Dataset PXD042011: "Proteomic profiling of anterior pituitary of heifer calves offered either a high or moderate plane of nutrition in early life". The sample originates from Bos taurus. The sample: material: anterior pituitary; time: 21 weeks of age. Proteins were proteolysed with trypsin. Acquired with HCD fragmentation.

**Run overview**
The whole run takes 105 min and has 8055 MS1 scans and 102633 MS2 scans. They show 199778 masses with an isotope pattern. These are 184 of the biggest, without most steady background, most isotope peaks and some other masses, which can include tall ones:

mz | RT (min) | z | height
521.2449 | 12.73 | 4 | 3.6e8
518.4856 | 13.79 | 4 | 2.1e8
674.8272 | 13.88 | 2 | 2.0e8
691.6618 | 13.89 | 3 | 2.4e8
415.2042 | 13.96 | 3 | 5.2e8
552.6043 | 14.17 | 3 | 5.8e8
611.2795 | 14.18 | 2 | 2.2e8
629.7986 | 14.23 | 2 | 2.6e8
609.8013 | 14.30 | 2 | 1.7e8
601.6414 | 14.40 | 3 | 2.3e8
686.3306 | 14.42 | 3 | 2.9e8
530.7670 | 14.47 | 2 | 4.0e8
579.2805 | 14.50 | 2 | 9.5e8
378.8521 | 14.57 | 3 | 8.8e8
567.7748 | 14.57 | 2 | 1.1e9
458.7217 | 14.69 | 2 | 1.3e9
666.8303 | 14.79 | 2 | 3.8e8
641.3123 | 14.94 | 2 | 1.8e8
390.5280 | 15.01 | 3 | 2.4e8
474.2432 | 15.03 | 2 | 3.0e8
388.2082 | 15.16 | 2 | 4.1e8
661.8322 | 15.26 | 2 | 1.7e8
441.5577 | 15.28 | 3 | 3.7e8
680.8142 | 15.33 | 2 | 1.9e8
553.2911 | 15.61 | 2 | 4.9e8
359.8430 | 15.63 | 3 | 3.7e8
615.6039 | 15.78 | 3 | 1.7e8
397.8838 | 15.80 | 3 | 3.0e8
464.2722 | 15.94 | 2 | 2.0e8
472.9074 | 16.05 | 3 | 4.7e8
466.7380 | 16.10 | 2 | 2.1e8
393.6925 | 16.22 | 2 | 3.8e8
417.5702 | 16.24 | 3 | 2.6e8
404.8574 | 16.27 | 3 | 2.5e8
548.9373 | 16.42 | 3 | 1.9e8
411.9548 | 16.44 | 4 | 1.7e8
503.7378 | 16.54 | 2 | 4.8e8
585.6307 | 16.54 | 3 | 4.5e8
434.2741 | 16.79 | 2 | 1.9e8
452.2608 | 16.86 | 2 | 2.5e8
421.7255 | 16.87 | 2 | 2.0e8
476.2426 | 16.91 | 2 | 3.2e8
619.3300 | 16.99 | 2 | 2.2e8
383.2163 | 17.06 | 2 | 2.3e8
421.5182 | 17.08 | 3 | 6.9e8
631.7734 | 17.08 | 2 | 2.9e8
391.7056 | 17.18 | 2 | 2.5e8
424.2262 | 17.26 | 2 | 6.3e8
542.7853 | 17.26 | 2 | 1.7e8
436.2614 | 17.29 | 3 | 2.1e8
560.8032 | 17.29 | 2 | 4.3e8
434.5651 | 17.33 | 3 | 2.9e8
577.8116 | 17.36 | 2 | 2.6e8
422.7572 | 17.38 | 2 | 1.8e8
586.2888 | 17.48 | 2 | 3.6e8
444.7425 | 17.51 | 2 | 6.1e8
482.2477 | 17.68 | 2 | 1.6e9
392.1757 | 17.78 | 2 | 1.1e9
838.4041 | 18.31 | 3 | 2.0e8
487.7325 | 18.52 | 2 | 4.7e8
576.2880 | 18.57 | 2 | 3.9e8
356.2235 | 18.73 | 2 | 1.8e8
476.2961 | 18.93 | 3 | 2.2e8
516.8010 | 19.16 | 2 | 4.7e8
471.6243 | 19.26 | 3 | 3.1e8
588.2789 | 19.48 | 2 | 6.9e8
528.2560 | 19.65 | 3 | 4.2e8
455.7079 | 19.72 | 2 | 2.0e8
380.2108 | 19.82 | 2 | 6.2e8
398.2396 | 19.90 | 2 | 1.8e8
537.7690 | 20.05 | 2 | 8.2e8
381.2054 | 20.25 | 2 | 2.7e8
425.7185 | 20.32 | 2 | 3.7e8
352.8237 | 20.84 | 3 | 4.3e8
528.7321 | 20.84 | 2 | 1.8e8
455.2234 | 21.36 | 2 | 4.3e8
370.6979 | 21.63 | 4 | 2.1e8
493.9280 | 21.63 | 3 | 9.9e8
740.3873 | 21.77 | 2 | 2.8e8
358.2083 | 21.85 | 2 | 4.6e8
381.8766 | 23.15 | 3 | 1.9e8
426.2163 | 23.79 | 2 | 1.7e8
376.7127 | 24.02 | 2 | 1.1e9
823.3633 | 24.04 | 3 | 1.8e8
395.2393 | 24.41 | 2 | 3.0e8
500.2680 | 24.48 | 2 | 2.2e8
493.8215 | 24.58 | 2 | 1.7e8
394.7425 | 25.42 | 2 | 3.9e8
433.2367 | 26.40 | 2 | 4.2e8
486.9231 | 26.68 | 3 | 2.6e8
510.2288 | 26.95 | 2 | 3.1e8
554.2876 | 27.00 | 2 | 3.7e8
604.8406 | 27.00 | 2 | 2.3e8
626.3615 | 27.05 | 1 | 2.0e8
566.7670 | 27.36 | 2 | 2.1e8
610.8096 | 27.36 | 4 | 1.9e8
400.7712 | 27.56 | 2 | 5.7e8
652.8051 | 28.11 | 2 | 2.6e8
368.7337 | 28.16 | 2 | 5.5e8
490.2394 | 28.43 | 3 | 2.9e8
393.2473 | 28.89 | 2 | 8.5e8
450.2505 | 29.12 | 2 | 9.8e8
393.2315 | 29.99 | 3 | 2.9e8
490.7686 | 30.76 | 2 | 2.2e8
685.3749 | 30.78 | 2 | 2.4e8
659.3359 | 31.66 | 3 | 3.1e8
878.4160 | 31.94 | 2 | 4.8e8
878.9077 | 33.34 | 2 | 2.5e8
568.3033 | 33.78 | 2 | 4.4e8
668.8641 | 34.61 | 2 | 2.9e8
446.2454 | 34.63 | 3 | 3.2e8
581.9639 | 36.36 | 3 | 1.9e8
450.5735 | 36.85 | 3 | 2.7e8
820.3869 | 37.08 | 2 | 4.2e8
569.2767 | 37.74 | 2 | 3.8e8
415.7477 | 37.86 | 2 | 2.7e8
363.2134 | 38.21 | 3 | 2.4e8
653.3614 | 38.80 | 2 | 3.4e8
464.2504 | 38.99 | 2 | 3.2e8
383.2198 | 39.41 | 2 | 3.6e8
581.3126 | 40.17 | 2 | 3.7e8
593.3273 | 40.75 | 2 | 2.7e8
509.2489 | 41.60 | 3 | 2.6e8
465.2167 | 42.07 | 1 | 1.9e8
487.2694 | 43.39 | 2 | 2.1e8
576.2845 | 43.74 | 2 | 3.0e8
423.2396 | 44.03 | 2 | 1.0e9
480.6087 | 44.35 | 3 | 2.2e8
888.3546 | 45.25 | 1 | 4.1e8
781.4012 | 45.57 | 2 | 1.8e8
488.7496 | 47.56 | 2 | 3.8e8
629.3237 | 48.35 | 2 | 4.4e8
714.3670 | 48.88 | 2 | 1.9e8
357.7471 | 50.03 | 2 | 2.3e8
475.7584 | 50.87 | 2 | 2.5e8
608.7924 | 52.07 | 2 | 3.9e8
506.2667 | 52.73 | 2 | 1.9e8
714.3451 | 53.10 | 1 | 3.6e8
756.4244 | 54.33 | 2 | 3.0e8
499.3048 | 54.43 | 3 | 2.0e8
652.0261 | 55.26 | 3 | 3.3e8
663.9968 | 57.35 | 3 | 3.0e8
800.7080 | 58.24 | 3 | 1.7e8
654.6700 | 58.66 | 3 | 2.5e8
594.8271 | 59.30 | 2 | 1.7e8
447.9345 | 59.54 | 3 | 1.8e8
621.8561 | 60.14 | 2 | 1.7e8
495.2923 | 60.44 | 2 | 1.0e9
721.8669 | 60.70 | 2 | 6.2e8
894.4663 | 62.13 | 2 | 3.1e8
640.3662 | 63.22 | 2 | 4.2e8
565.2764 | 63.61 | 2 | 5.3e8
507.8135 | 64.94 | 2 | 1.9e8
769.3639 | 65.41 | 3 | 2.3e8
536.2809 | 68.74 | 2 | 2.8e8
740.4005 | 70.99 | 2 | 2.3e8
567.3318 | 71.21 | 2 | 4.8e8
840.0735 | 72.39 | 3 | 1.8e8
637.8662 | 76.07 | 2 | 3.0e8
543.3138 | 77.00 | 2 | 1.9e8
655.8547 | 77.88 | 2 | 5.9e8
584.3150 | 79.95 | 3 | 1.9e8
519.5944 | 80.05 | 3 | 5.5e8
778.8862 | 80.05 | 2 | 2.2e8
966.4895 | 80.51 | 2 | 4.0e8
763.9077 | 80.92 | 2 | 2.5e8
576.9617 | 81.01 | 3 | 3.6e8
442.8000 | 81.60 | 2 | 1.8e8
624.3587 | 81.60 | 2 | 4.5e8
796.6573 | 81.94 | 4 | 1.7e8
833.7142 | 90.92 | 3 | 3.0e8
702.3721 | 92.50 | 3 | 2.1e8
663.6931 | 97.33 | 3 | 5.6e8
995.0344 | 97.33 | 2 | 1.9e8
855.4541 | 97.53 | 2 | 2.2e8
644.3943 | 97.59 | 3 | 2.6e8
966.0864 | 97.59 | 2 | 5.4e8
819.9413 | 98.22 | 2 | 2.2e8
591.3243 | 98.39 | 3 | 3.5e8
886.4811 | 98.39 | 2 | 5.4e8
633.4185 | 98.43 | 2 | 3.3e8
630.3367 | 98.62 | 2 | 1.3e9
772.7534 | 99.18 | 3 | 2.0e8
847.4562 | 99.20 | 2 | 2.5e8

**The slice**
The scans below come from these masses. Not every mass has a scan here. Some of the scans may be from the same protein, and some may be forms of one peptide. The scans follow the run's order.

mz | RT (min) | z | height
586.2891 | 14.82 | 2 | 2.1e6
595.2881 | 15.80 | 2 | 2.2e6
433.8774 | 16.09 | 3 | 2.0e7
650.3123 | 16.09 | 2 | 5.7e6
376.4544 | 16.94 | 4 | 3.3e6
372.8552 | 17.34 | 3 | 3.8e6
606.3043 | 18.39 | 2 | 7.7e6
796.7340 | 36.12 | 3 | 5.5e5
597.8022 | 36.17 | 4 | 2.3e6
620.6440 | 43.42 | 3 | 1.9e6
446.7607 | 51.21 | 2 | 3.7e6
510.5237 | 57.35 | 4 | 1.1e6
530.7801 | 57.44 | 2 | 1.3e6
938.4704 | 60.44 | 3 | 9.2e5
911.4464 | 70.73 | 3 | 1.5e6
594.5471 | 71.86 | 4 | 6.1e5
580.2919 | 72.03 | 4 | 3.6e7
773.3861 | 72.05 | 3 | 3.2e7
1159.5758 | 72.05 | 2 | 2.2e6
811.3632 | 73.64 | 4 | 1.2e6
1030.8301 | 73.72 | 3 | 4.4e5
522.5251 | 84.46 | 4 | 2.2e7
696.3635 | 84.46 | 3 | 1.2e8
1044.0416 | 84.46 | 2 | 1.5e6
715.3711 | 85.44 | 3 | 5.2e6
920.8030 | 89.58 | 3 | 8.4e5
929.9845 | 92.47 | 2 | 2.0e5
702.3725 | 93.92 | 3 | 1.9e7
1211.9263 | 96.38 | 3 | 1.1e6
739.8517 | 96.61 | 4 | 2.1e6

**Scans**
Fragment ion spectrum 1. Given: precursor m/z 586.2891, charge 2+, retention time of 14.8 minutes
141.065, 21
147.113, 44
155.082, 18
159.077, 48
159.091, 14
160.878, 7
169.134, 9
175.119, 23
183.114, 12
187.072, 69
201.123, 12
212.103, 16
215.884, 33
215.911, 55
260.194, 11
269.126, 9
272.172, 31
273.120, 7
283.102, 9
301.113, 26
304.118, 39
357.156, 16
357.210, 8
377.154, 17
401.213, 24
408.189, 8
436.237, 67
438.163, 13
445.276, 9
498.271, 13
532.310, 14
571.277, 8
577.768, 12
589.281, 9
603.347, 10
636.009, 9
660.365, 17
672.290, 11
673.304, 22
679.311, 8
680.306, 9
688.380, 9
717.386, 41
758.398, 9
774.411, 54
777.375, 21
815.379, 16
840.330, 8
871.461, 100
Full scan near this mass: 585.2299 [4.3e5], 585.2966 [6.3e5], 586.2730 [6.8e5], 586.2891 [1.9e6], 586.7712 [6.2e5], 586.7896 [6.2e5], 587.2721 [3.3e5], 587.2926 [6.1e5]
Rank 1: GENPGGGASANLK
Certainty: 99%
Source protein: Spartin (SPART, A0JNJ3)
Peak labels:
y10: 871.461
b2: 187.072
y10²⁺: 436.237
y9: 774.411
a2: 159.077
y1: 147.113
y8: 717.386
b3: 301.113
int(PG): 155.082
y7: 660.365
int(NP): 212.103
y5: 532.310
b5-NH3: 438.163
prec-NH3²⁺: 577.768
y2: 260.194
y6: 603.347
b3-H2O: 283.102
y4: 445.276
int(NPG): 269.126
y3-NH3: 357.210
a3: 273.120

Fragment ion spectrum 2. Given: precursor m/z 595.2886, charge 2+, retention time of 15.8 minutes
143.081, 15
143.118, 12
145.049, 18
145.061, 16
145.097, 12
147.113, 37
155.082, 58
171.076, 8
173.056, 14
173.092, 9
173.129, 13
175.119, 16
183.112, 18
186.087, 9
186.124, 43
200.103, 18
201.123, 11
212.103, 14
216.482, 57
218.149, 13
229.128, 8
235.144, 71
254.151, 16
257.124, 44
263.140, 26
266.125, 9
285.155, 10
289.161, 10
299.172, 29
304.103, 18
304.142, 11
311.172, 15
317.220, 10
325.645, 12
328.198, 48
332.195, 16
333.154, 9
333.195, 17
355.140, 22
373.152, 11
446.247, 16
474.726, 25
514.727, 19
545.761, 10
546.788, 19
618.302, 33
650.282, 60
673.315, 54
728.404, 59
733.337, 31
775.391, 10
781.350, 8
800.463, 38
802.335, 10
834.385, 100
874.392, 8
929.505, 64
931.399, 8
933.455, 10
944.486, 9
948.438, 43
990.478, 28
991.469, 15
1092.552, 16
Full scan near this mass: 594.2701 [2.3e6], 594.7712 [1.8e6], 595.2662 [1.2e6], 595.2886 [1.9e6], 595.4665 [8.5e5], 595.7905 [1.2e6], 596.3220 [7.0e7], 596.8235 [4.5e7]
Rank 1: GAAGVTDGDEVAK
Certainty: 99%
Source protein: Adenosine 5'-monophosphoramidase HINT2 (HINT2, Q8SQ21)
Peak labels:
y8: 834.385
b4: 257.124
y1: 147.113
y6: 618.302
y7: 733.337
int(AAGV): 299.172
y10: 990.478
b3: 200.103
y2: 218.149
y2-NH3: 201.123
y9: 933.455
y3: 317.220
a4: 229.128

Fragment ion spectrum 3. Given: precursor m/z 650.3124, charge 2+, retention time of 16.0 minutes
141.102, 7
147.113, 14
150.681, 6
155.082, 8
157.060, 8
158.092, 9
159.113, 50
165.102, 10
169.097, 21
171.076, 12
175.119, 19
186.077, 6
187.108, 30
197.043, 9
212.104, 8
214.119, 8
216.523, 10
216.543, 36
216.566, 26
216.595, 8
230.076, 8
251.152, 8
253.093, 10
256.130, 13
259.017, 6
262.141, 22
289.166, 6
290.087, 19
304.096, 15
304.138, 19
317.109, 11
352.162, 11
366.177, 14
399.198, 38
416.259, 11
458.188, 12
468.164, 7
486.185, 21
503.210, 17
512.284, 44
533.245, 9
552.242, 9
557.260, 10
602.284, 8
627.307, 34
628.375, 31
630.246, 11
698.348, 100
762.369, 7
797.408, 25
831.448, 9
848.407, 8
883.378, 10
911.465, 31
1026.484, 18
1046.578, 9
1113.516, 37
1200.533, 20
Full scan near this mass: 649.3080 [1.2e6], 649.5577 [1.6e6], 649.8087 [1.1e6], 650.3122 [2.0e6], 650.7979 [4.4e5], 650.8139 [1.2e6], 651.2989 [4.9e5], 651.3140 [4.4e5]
Rank 1: VSSDNVADLHDK
Certainty: 99%
Source protein: Proteasome subunit beta type-5 (PSMB5, Q32KL2)
Peak labels:
y6: 698.348
a2: 159.113
y4: 512.284
y3: 399.198
y10: 1113.516
y5: 627.307
y8: 911.465
b2: 187.108
y7: 797.408
y2: 262.141
b2-H2O: 169.097
b5-NH3: 486.185
y11: 1200.533
y9: 1026.484
b5: 503.210
y1: 147.113
int(DLH): 366.177
b3-H2O: 256.130
int(SDN): 317.109
y10²⁺: 557.260
int(HD): 253.093
int(DN): 230.076
int(LH): 251.152
b6: 602.284
int(NV): 214.119

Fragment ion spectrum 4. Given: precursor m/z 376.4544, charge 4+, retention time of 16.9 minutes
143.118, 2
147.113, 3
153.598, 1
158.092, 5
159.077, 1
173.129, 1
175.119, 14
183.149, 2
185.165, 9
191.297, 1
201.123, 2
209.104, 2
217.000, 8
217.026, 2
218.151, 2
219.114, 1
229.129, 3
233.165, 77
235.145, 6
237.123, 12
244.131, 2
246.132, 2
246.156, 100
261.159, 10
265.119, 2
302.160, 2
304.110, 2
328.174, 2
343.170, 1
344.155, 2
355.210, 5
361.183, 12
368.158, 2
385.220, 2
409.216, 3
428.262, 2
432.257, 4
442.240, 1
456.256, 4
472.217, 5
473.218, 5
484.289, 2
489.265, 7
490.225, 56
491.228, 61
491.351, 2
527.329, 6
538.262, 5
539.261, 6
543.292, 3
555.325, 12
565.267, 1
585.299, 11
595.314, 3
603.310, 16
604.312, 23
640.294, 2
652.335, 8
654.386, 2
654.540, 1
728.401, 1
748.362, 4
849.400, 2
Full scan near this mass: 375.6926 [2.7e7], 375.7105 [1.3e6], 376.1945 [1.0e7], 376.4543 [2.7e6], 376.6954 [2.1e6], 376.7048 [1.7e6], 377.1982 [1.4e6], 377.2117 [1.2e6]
Rank 1: VIRDAVTYTEHAK
Certainty: 45%
Could also be: VLRDAVTYTEHAK 45%
Source protein: Histone H4 (P62803)
Peak labels under the best match:
b5: 555.325
y5: 585.299
a2: 185.165
a5: 527.329
y3: 355.210
y6: 748.362
y1: 147.113
y2-NH3: 201.123
y2: 218.151
b4: 484.289

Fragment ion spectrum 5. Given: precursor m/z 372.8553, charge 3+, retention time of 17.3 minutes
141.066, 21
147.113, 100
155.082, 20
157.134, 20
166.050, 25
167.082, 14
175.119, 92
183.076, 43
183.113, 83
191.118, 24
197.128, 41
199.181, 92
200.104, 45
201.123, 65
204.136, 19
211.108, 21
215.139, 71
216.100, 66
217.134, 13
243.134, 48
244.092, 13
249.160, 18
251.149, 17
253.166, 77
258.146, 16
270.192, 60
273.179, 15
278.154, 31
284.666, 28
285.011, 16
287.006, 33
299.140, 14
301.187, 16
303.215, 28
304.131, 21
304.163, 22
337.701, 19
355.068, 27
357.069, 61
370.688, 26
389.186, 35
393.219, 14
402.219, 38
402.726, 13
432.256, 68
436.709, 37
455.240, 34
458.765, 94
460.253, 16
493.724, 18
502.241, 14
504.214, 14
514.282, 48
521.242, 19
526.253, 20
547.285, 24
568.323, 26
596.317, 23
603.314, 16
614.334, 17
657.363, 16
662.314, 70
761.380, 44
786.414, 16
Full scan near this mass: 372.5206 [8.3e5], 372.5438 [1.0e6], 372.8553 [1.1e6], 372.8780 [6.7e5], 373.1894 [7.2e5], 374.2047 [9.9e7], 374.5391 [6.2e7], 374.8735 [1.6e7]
Rank 1: IRYYNEMK
Certainty: 99%
Source protein: Transcription factor A, mitochondrial (TFAM, Q0II87)
Peak labels:
y1: 147.113
b2-NH3: 253.166
b2: 270.192
y3-H2O: 389.186
y2: 278.154
a4: 568.323
b4: 596.317
y4: 521.242
y7-NH3²⁺: 493.724
y4-NH3: 504.214
y7²⁺: 502.241
b3²⁺: 217.134
Probably mixed in: LIEVDDERK (3+, m/z 372.87): y2 303.215, y3 432.256, y4 547.285, y5 662.314, y6 761.380

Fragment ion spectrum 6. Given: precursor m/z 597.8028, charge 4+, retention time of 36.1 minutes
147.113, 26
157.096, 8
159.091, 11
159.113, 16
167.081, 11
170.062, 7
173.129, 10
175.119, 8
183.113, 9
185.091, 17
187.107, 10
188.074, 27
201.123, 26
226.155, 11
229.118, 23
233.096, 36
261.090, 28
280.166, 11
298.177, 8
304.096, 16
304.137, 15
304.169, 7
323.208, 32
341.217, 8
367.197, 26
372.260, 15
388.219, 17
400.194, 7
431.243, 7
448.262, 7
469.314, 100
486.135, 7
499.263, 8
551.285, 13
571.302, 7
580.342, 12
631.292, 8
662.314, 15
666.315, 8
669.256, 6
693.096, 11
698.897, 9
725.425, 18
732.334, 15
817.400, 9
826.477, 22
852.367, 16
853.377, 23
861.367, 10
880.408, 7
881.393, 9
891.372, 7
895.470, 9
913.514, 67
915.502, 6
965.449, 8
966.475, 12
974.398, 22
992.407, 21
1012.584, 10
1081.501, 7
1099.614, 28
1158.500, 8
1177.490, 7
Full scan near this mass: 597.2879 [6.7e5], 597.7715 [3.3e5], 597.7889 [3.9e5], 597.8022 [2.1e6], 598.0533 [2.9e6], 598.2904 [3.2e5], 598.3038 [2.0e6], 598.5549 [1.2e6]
Rank 1: METTHSFGTPSISVSTQQPPKK
Certainty: 99%
Source protein: LIM domain containing preferred translocation partner in lipoma (LPP, E1BMD6)
Peak labels:
y4: 469.314
y8: 913.514
a2: 233.096
int(PPK): 323.208
b2: 261.090
y10: 1099.614
int(SI): 201.123
y1: 147.113
y7: 826.477
b9-H2O: 974.398
b9: 992.407
y6: 725.425
int(PS): 185.091
int(SV-CO): 159.113
y3: 372.260
y5-NH3: 580.342
int(PS-H2O): 167.081
int(PK): 226.155
int(PSI-H2O): 280.166
int(SV): 187.107
y9: 1012.584
int(SI-CO): 173.129
int(SI-H2O): 183.113
y13²⁺: 698.897
int(PS-CO): 157.096
b11-H2O: 1158.500
int(PSI): 298.177
b8: 891.372
y8-H2O²⁺: 448.262
b6-H2O: 669.256

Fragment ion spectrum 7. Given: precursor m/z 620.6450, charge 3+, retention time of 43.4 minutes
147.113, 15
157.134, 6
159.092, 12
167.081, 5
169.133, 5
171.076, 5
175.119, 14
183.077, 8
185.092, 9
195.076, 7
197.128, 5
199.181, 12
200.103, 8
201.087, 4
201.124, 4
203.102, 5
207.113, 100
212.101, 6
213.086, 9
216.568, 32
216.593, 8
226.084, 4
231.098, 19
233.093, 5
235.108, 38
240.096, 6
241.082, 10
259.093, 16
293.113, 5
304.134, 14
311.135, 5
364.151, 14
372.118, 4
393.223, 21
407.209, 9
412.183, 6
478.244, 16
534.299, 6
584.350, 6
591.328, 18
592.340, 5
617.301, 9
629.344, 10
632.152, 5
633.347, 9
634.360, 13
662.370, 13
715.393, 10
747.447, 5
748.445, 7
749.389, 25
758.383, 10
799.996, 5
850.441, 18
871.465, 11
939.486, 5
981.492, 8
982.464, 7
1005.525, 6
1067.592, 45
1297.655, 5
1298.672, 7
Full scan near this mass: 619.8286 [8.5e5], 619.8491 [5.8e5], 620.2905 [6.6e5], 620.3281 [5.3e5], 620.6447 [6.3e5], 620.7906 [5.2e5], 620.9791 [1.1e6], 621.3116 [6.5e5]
Rank 1: AYEAQTEPVLEYYRK
Certainty: 99%
Source protein: GTP:AMP phosphotransferase AK3, mitochondrial (AK3, P08760)
Peak labels:
a2: 207.113
y8: 1067.592
b2: 235.108
y1: 147.113
b3: 364.151
y6: 871.465
y5: 758.383
y4: 629.344
y8²⁺: 534.299

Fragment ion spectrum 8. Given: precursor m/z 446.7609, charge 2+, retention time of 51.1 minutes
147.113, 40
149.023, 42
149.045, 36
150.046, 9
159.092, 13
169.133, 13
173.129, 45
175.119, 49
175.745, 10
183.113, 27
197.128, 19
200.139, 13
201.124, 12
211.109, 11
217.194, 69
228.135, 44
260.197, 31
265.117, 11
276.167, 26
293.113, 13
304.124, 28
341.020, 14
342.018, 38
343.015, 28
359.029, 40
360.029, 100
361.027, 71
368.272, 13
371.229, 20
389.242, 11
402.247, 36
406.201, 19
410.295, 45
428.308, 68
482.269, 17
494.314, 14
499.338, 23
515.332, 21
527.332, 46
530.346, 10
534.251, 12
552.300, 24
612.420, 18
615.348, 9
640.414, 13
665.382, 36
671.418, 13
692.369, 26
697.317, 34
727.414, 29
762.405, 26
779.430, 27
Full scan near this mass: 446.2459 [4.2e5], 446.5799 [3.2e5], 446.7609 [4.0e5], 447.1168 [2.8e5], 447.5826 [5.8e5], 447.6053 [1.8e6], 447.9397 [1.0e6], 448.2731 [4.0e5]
Rank 1: LNLYELK
Certainty: 95%
Source protein: Proteasome subunit beta type-3 (PSMB3, P33672)
Peak labels:
b2: 228.135
y1: 147.113
y5: 665.382
y2: 260.197
y6: 779.430
y6-NH3: 762.405
y4: 552.300
y3-H2O: 371.229
a2: 200.139
b2-NH3: 211.109
y3: 389.242
Probably mixed in: RISGLIYEETR (3+, m/z 446.25): y1 175.119, y2 276.167, b5 527.332, y4 534.251, b6 640.414, y5 697.317

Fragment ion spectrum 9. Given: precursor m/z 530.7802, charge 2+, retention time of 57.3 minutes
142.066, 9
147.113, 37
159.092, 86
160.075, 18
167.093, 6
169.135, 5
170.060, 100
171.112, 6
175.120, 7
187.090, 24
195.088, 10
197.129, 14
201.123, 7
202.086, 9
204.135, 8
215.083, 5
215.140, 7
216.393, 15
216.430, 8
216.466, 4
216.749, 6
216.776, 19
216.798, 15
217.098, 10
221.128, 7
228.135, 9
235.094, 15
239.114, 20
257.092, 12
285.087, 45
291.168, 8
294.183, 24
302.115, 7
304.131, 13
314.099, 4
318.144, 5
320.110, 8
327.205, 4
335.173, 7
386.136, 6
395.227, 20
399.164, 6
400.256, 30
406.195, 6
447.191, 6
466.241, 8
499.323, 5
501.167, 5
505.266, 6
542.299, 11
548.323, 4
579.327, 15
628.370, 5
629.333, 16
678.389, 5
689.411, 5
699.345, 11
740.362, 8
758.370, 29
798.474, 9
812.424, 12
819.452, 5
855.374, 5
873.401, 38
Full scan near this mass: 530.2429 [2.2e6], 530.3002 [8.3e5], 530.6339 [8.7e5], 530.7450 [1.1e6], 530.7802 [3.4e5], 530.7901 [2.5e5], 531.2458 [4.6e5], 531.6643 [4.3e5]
Rank 1: MMGLEVPVGK
Certainty: 99%
Source protein: tRNA (cytosine(34)-C(5))-methyltransferase (NSUN2, A0AAA9SZ98)
Peak labels:
y1: 147.113
y4: 400.256
b7: 758.370
a2: 235.094
y8: 798.474
y2: 204.135
b3: 320.110
y5: 499.323
y6: 628.370
Probably mixed in: WDESFTFK (2+, m/z 530.24): y2 294.183, b2 302.115, y3 395.227, y4 542.299, y5 629.333, y7 873.401

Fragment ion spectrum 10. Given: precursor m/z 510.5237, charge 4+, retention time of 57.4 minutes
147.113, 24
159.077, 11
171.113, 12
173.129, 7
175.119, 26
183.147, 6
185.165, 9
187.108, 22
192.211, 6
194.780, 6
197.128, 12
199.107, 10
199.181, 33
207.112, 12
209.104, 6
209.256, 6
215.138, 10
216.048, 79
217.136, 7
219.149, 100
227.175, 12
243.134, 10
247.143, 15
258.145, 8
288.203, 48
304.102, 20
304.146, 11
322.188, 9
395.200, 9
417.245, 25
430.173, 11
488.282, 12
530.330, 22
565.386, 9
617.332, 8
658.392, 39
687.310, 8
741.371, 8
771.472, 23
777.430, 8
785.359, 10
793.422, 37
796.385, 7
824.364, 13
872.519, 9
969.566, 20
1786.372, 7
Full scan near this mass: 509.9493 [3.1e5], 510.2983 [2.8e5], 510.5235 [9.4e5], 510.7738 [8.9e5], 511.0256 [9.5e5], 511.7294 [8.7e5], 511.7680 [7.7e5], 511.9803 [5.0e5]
Rank 1: FVSAVHYEHPTIQIELR
Certainty: 99%
Source protein: Tumor-associated calcium signal transducer 2 (TACSTD2, F1MSN2)
Peak labels:
a2: 219.149
y2: 288.203
y5: 658.392
y1: 175.119
y3: 417.245
y6: 771.472
y4: 530.330
y8: 969.566
b2: 247.143
int(HYE): 430.173
y7: 872.519
int(VSA): 258.145

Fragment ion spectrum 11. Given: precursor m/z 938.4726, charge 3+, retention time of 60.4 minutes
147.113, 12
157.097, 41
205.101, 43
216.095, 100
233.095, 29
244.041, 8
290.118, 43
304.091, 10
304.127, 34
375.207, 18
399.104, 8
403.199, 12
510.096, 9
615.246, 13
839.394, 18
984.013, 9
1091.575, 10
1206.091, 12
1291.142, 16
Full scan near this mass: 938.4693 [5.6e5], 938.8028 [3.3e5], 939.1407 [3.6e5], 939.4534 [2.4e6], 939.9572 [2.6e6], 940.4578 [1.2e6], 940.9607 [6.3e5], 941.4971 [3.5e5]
Rank 1: TMGIDDLTGEPLVQREDDRPETVVK
Certainty: 60%
Source protein: GTP:AMP phosphotransferase AK3, mitochondrial (AK3, P08760), if the peptide is right
Peak labels:
a2: 205.101
b3: 290.118
b2: 233.095
a4: 375.207
y23²⁺: 1291.142
b6-H2O: 615.246
y1: 147.113
b4: 403.199
y21²⁺: 1206.091
y17²⁺: 984.013

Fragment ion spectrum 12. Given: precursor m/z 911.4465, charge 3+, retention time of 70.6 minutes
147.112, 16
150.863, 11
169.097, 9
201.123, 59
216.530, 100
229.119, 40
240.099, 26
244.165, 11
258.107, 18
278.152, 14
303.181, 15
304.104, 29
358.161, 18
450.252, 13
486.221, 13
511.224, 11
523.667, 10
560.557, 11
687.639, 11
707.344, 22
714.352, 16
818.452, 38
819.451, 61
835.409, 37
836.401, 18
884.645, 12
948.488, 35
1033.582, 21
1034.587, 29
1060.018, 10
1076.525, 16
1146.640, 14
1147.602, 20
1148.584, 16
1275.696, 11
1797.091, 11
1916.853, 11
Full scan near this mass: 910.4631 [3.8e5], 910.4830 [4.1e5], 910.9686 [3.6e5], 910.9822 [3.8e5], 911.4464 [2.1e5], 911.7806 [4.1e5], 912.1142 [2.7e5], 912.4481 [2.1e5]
Rank 1: DLEQQSEQQRETLAQLQQEFQR
Certainty: 90%
Source protein: Prefoldin subunit 6 (PFDN6, Q17Q89)
Peak labels:
a2: 201.123
b2: 229.119
y6: 835.409
y7: 948.488
y5: 707.344
y9: 1147.602
b3: 358.161
y2: 303.181
b4: 486.221
y3: 450.252
y17²⁺: 1060.018

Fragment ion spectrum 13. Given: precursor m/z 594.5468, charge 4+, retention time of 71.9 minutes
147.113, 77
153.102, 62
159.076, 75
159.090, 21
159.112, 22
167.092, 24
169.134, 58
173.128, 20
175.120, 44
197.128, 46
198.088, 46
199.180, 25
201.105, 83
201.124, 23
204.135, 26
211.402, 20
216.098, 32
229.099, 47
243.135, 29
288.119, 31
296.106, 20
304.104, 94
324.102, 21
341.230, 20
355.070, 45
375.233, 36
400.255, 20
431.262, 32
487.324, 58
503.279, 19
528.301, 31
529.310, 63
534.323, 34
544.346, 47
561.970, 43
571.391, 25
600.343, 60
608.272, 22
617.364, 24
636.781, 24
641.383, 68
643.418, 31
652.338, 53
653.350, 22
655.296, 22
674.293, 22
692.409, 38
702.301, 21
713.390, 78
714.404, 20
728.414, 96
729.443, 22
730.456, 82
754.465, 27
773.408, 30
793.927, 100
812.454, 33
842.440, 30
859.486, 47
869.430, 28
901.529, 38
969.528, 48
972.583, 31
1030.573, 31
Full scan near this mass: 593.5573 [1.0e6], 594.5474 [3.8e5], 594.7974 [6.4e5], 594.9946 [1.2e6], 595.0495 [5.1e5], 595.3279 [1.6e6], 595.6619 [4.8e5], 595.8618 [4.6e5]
Rank 1: [Carbamidomethyl]-TREGNDLYHEMIESGVINLK
Certainty: 25%
Could also be: TREGNDLYH[Carbamidomethyl]EMIESGVINLK 5%
Source protein: ATP synthase F(1) complex catalytic subunit beta, mitochondrial (ATP5F1B, P00829), if the peptide is right
Peak labels under the best match:
y7: 730.456
y1: 147.113
b1: 159.076
y4: 487.324
y8: 859.486
y6: 643.418
y9: 972.583
b10²⁺: 636.781
b11²⁺: 702.301

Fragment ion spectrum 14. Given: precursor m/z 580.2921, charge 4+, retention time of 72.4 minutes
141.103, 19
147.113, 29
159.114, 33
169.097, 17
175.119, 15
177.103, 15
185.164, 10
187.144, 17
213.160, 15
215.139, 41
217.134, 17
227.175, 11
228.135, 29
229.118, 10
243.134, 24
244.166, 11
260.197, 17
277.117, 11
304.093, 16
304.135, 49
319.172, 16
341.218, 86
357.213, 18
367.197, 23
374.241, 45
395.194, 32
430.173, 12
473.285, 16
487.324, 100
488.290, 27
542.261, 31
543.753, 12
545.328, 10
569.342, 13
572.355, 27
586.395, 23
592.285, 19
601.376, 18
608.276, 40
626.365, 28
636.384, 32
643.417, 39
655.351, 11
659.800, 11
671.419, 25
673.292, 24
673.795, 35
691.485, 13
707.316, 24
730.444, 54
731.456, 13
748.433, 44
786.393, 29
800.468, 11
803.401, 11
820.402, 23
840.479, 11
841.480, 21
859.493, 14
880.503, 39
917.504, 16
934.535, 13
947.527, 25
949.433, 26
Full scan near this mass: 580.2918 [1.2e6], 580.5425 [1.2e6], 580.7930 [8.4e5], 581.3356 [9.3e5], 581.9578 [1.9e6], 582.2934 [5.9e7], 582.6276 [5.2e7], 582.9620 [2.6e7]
Rank 1: TREGNDLYHEMIESGVINLK
Certainty: 99%
Source protein: ATP synthase F(1) complex catalytic subunit beta, mitochondrial (ATP5F1B, P00829)
Peak labels:
y4: 487.324
int(INL): 341.218
y7: 730.444
y3: 374.241
b10²⁺: 608.276
y6: 643.417
b11²⁺: 673.795
y1: 147.113
b8: 949.433
b6: 673.292
y5: 586.395
y8-H2O: 841.480
y3-NH3: 357.213
y2: 260.197
y8: 859.493
b9²⁺: 543.753
int(YHE): 430.173
y4²⁺: 244.166

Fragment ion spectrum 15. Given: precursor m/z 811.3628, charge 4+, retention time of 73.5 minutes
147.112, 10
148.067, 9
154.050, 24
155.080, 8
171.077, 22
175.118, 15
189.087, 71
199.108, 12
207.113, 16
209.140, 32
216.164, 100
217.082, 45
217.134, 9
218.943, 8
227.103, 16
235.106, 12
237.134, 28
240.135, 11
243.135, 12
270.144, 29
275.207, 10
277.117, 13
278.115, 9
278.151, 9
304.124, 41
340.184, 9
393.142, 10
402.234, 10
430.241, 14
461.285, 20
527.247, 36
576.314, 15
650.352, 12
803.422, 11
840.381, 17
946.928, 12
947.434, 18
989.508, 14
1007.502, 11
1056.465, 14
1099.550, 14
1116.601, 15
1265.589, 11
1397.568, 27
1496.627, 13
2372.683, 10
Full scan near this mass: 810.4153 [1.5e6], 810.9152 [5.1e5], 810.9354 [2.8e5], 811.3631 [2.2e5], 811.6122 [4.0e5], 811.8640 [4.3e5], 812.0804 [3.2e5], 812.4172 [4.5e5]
Rank 1: SEPDKADPFSFEGPEIVDC[Carbamidomethyl]DGC[Carbamidomethyl]TIDWKK
Certainty: 90%
Source protein: Nucleosome assembly protein 1-like 4 (NAP1L4, Q2TA40)
Peak labels:
a2: 189.087
b2: 217.082
int(PDKAD): 527.247
y11: 1397.568
y3: 461.285
y16²⁺ iso1: 947.434
b8: 840.381
y4: 576.314
b10-H2O: 1056.465
y12: 1496.627
y16²⁺: 946.928
y8: 1007.502
y2: 275.207
y1: 147.112
int(PEI): 340.184

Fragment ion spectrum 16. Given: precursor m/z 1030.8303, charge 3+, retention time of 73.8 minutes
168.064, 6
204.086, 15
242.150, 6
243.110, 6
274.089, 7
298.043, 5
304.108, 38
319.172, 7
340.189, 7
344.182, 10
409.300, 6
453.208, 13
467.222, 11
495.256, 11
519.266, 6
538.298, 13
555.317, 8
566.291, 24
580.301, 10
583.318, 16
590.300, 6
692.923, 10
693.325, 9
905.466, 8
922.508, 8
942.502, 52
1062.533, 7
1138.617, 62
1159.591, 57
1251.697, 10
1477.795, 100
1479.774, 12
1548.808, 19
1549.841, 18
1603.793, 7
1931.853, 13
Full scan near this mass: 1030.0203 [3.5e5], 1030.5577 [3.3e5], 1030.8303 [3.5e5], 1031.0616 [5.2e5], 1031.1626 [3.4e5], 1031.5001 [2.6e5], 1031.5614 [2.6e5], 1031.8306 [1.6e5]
Rank 1: LQTNWDRAEGENEFQIPGISGSASDQLK
Certainty: 60%
Source protein: Spartin (SPART, A0JNJ3), if the peptide is right
Peak labels:
y12: 1159.591
b16: 1931.853
y12²⁺: 580.301
y11: 1062.533
b2: 242.150
Probably mixed in: GIVNGAAPELPVPTSGPLAGSR (2+, m/z 1030.56): y3 319.172, b7 583.318, y10 942.502, y12 1138.617, y13 1251.697, y15 1477.795

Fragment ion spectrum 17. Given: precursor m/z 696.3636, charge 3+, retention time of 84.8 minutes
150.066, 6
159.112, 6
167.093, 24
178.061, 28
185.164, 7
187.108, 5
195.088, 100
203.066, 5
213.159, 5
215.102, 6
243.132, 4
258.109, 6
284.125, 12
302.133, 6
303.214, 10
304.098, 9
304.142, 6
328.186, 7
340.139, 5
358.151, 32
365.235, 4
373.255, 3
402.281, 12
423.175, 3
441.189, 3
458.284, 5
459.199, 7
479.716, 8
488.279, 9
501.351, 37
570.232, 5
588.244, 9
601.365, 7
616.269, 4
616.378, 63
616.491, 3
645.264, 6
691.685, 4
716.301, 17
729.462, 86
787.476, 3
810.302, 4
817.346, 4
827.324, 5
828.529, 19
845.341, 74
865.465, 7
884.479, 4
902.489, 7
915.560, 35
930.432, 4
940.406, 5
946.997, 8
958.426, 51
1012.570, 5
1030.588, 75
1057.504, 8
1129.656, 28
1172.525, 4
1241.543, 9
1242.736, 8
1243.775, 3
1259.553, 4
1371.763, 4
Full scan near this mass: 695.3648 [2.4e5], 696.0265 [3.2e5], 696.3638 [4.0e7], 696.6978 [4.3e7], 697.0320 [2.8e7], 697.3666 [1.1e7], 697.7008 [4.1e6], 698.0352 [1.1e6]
Rank 1: GHYTEGAELVDSVLDVVRK
Certainty: 99%
Source protein: Tubulin beta-4B chain (TUBB4B, Q3MHM5) (or a close relative)
Peak labels:
b2: 195.088
y6: 729.462
y9: 1030.588
b8: 845.341
y5: 616.378
b9: 958.426
y4: 501.351
y8: 915.560
b3: 358.151
y10: 1129.656
a2: 167.093
y7: 828.529
b7: 716.301
y3: 402.281
int(VDS-H2O): 284.125
y2: 303.214
b5: 588.244
b12-H2O: 1241.543
b10: 1057.504
y17²⁺: 946.997
y11: 1242.736
b9²⁺: 479.716
int(LV-CO): 185.164
y16²⁺: 865.465
int(LVD): 328.186
b4: 459.199
int(SV-CO): 159.112
int(VD): 215.102
int(VDS): 302.133
int(EGA): 258.109
b6: 645.264
y9-H2O: 1012.570
b3-H2O: 340.139
b8-H2O: 827.324
b5-H2O: 570.232
y8²⁺: 458.284
int(DS): 203.066
int(SV): 187.108
int(LV): 213.159
y6²⁺: 365.235
b12: 1259.553
b11: 1172.525
int(EL): 243.132
a9: 930.432
a8: 817.346
b8²⁺: 423.175
b4-H2O: 441.189

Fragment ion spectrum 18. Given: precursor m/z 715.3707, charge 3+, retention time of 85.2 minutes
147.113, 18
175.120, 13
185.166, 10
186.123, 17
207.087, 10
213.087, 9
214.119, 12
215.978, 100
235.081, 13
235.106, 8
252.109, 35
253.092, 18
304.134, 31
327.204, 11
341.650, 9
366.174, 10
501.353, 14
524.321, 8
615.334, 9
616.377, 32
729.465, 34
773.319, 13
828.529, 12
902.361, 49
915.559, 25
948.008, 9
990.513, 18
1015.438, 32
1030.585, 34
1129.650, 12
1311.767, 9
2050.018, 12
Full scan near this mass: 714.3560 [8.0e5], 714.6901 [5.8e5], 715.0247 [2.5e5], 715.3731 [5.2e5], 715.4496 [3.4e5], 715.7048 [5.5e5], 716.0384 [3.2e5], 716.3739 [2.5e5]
Against scan 17, the neutral mass is about 57.02 Da heavier. Shared peaks include that scan's y4, y5, y6, y7, y8, y9 and y10. Shifted by that mass: scan 17's b2 to 252.109, b7 to 773.319, b8 to 902.361, b9 to 1015.438.
Rank 1: [Carbamidomethyl]-GHYTEGAELVDSVLDVVRK
Certainty: 55%
Could also be: GH[Carbamidomethyl]YTEGAELVDSVLDVVRK 15%
Source protein: Tubulin beta-4B chain (TUBB4B, Q3MHM5) (or a close relative), if the peptide is right
Peak labels under the best match:
b8: 902.361
b2: 252.109
y6: 729.465
y9: 1030.585
y5: 616.377
b9: 1015.438
y8: 915.559
y1: 147.113
y4: 501.353
b7: 773.319
y7: 828.529
y10: 1129.650

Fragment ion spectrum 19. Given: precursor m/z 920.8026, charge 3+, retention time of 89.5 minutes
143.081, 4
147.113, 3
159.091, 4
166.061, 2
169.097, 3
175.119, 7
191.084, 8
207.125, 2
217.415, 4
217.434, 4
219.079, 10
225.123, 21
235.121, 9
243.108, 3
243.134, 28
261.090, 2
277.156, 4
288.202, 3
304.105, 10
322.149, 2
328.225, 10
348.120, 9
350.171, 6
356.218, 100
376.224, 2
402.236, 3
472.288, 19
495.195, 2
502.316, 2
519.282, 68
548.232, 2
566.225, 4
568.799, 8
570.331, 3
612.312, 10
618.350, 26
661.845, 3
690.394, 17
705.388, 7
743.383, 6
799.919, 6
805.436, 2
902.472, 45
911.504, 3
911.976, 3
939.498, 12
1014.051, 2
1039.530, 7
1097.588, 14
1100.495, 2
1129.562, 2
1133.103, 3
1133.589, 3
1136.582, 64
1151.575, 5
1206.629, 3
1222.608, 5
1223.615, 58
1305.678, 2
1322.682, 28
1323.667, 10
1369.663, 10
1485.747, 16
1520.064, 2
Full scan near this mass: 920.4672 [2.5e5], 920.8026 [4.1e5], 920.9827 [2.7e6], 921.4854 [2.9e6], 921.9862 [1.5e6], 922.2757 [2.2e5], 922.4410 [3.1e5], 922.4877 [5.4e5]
Rank 1: SMEFAPAEGAGTQDASRPLEVLLLEK picked at isotope +1
Certainty: 60%
Source protein: Homeobox protein cut-like (CUX1, F1N693), if the peptide is right
Peak labels:
y21²⁺: 1097.588
b2: 219.079
b3: 348.120
a2: 191.084
b5: 566.225
y17-H2O²⁺: 911.504
y22²⁺: 1133.103
y23²⁺: 1206.629
y1: 147.113
b4: 495.195
y4: 502.316

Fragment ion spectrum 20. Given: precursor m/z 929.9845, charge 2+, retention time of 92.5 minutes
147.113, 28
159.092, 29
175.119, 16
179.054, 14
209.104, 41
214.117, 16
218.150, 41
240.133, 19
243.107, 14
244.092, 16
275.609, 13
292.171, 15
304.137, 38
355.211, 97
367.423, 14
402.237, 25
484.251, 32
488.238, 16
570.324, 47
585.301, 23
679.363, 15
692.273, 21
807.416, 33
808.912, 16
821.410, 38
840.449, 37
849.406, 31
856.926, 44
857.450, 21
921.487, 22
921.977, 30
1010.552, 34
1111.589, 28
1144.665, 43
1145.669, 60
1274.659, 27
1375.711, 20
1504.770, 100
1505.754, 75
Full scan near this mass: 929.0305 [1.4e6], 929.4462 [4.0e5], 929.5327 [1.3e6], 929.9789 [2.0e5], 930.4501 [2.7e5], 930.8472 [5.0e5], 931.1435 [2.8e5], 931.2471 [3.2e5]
Rank 1: LENVIRDAVTYTEHAK
Certainty: 50%
Could also be: LENVLRDAVTYTEHAK 50%
Source protein: Histone H4 (P62803)
Peak labels under the best match:
b13: 1504.770
y3: 355.211
b15²⁺: 856.926
int(HA): 209.104
y2: 218.150
b14²⁺: 821.410
b7: 840.449
b9: 1010.552
y4: 484.251
y7: 849.406
b10: 1111.589
y1: 147.113
b11: 1274.659
y5: 585.301
prec-NH3²⁺: 921.487
b12: 1375.711
int(EN): 244.092
int(NV): 214.117
y14²⁺: 808.912
b12-H2O²⁺: 679.363

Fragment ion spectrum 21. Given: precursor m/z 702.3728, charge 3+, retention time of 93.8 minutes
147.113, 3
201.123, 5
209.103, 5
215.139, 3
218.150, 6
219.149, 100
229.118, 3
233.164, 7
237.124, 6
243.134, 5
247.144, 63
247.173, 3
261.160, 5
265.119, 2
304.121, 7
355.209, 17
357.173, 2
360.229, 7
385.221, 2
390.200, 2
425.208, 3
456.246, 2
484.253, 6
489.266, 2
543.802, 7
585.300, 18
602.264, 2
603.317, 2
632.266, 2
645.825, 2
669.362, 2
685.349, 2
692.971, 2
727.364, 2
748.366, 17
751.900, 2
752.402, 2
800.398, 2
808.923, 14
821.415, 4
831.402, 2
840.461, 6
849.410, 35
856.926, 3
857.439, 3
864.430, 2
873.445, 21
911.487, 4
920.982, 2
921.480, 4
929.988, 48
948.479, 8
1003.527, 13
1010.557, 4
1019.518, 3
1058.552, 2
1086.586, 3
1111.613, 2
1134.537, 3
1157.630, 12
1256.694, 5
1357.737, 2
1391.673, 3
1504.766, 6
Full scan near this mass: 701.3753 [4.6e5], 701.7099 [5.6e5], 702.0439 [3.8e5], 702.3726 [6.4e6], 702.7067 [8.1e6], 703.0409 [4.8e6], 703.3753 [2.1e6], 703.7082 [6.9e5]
Rank 1: VFLENVIRDAVTYTEHAK
Certainty: 50%
Could also be: VFLENVLRDAVTYTEHAK 50%
Source protein: Histone H4 (P62803)
Peak labels under the best match:
a2: 219.149
b2: 247.144
y16²⁺: 929.988
y7: 849.410
y15²⁺: 873.445
y5: 585.300
y6: 748.366
y3: 355.209
y14²⁺: 808.923
y17²⁺: 1003.527
b10: 1157.630
y8: 948.479
int(FL-CO): 233.164
b3: 360.229
b9²⁺: 543.802
y4: 484.253
int(TY-CO): 237.124
y2: 218.150
int(HA): 209.103
b11: 1256.694
y2-NH3: 201.123
int(FL): 261.160
int(LE): 243.134
y16-NH3²⁺: 921.480
y7²⁺: 425.208
int(LE-CO): 215.139
y10: 1134.537
y1: 147.113
y9: 1019.518
b9: 1086.586
y16-H2O²⁺: 920.982
b13-NH3²⁺: 752.402
b4: 489.266
b6-NH3: 685.349
y11²⁺: 645.825
int(TY): 265.119
y7-H2O: 831.402
y15-H2O²⁺: 864.430
int(FLE): 390.200
y13²⁺: 751.900
int(LENV): 456.246
b12: 1357.737
int(IRD): 385.221
b5: 603.317

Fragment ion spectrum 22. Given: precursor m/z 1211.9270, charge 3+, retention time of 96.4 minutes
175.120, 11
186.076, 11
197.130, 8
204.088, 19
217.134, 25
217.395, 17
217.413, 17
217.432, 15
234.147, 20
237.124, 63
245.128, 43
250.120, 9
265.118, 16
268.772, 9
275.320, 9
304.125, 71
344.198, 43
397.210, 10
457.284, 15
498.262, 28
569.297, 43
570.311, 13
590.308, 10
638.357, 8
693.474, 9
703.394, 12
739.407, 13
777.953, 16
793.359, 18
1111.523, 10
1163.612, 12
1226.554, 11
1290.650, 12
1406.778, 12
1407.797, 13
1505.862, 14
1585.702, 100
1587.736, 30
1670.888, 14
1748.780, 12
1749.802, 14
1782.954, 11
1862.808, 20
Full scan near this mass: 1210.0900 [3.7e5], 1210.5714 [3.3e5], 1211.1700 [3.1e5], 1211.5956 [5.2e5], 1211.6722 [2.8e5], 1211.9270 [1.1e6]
Rank 1: TYPFVLSANLHGGTLVVNYPFDDDEQGIATYSK picked at isotope +2
Certainty: 90%
Source protein: Carboxypeptidase D (CPD, E1BLR9)
Peak labels:
y14: 1585.702
a2: 237.124
int(PF): 245.128
int(PFV): 344.198
y5: 569.297
y4: 498.262
int(PF-CO): 217.134
y16: 1862.808
y2: 234.147
y14²⁺: 793.359
b2: 265.118
int(PFVL): 457.284
b16: 1670.888
y7: 739.407
b6-H2O: 703.394
y15: 1748.780
y11: 1226.554
y10: 1111.523
b5-H2O: 590.308
y3: 397.210

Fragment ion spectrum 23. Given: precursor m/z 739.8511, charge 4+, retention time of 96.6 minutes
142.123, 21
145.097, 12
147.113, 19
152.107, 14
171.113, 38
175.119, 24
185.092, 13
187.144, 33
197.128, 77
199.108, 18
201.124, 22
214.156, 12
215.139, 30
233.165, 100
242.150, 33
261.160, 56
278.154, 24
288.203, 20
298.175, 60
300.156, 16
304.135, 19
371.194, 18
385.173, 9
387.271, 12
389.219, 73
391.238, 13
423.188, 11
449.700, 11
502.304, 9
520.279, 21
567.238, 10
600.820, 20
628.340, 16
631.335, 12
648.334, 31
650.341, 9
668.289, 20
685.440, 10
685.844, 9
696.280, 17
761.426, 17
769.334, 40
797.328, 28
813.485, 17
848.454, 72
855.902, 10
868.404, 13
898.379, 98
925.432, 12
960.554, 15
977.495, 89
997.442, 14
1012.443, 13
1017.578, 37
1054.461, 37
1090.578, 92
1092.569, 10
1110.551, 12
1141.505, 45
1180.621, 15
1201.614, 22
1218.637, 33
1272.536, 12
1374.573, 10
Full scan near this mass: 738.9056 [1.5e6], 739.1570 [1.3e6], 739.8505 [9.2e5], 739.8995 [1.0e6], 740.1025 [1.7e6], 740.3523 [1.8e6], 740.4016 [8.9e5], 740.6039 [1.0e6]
Rank 1: LTTPTYGDLNHLVSATMSGVTTC[Glutathione]LR
Certainty: 40%
Source protein: Tubulin beta-4B chain (TUBB4B, Q3MHM5) (or a close relative), if the peptide is right
Peak labels:
y5: 898.379
b2-H2O: 197.128
b3-H2O: 298.175
y8: 1141.505
y7: 1054.461
a2: 187.144
b2: 215.139
y4: 797.328
y1: 175.119
y2: 288.203
int(ATM): 304.135
y3: 696.280
int(TTP): 300.156
y6: 997.442
y9: 1272.536

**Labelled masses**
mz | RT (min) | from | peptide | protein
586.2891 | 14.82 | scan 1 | GENPGGGASANLK | SPART
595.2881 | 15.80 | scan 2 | GAAGVTDGDEVAK | HINT2
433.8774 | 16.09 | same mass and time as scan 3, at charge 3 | VSSDNVADLHDK | PSMB5
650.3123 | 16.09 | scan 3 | VSSDNVADLHDK | PSMB5
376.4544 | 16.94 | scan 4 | VIRDAVTYTEHAK (I or L uncertain) | Histone H4 (P62803)
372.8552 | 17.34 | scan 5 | IRYYNEMK | TFAM
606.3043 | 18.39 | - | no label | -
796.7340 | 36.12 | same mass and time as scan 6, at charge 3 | METTHSFGTPSISVSTQQPPKK | LPP
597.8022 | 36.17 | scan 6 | METTHSFGTPSISVSTQQPPKK | LPP
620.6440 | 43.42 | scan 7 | AYEAQTEPVLEYYRK | AK3
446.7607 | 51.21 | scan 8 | LNLYELK | PSMB3
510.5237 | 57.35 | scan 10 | FVSAVHYEHPTIQIELR | TACSTD2
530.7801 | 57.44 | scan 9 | MMGLEVPVGK | NSUN2
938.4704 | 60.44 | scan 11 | TMGIDDLTGEPLVQREDDRPETVVK (uncertain) | AK3, if the peptide is right
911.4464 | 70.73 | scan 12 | DLEQQSEQQRETLAQLQQEFQR | PFDN6
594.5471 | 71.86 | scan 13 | [Carbamidomethyl]-TREGNDLYHEMIESGVINLK (only a guess) | ATP5F1B, if the peptide is right
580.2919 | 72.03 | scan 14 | TREGNDLYHEMIESGVINLK | ATP5F1B
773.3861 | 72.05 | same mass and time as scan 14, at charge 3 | TREGNDLYHEMIESGVINLK | ATP5F1B
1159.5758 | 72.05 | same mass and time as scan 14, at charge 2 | TREGNDLYHEMIESGVINLK | ATP5F1B
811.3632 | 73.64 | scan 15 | SEPDKADPFSFEGPEIVDC[Carbamidomethyl]DGC[Carbamidomethyl]TIDWKK | NAP1L4
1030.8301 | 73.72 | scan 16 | LQTNWDRAEGENEFQIPGISGSASDQLK (uncertain) | SPART, if the peptide is right
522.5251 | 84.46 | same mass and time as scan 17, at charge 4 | GHYTEGAELVDSVLDVVRK | TUBB4B (or a close relative)
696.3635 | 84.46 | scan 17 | GHYTEGAELVDSVLDVVRK | TUBB4B (or a close relative)
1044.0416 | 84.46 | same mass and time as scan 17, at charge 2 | GHYTEGAELVDSVLDVVRK | TUBB4B (or a close relative)
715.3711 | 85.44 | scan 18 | [Carbamidomethyl]-GHYTEGAELVDSVLDVVRK (uncertain) | TUBB4B (or a close relative), if the peptide is right
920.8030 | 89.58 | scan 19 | SMEFAPAEGAGTQDASRPLEVLLLEK picked at isotope +1 (uncertain) | CUX1, if the peptide is right
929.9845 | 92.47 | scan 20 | LENVIRDAVTYTEHAK (I or L uncertain) | Histone H4 (P62803)
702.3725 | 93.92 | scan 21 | VFLENVIRDAVTYTEHAK (I or L uncertain) | Histone H4 (P62803)
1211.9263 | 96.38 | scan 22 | TYPFVLSANLHGGTLVVNYPFDDDEQGIATYSK picked at isotope +2 | CPD
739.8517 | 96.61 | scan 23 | LTTPTYGDLNHLVSATMSGVTTC[Glutathione]LR (only a guess) | TUBB4B (or a close relative), if the peptide is right

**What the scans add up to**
- Scans 4, 20 and 21: 3 peptides of Histone H4 (P62803). These scans cover residues 61-78 of its 103 residues.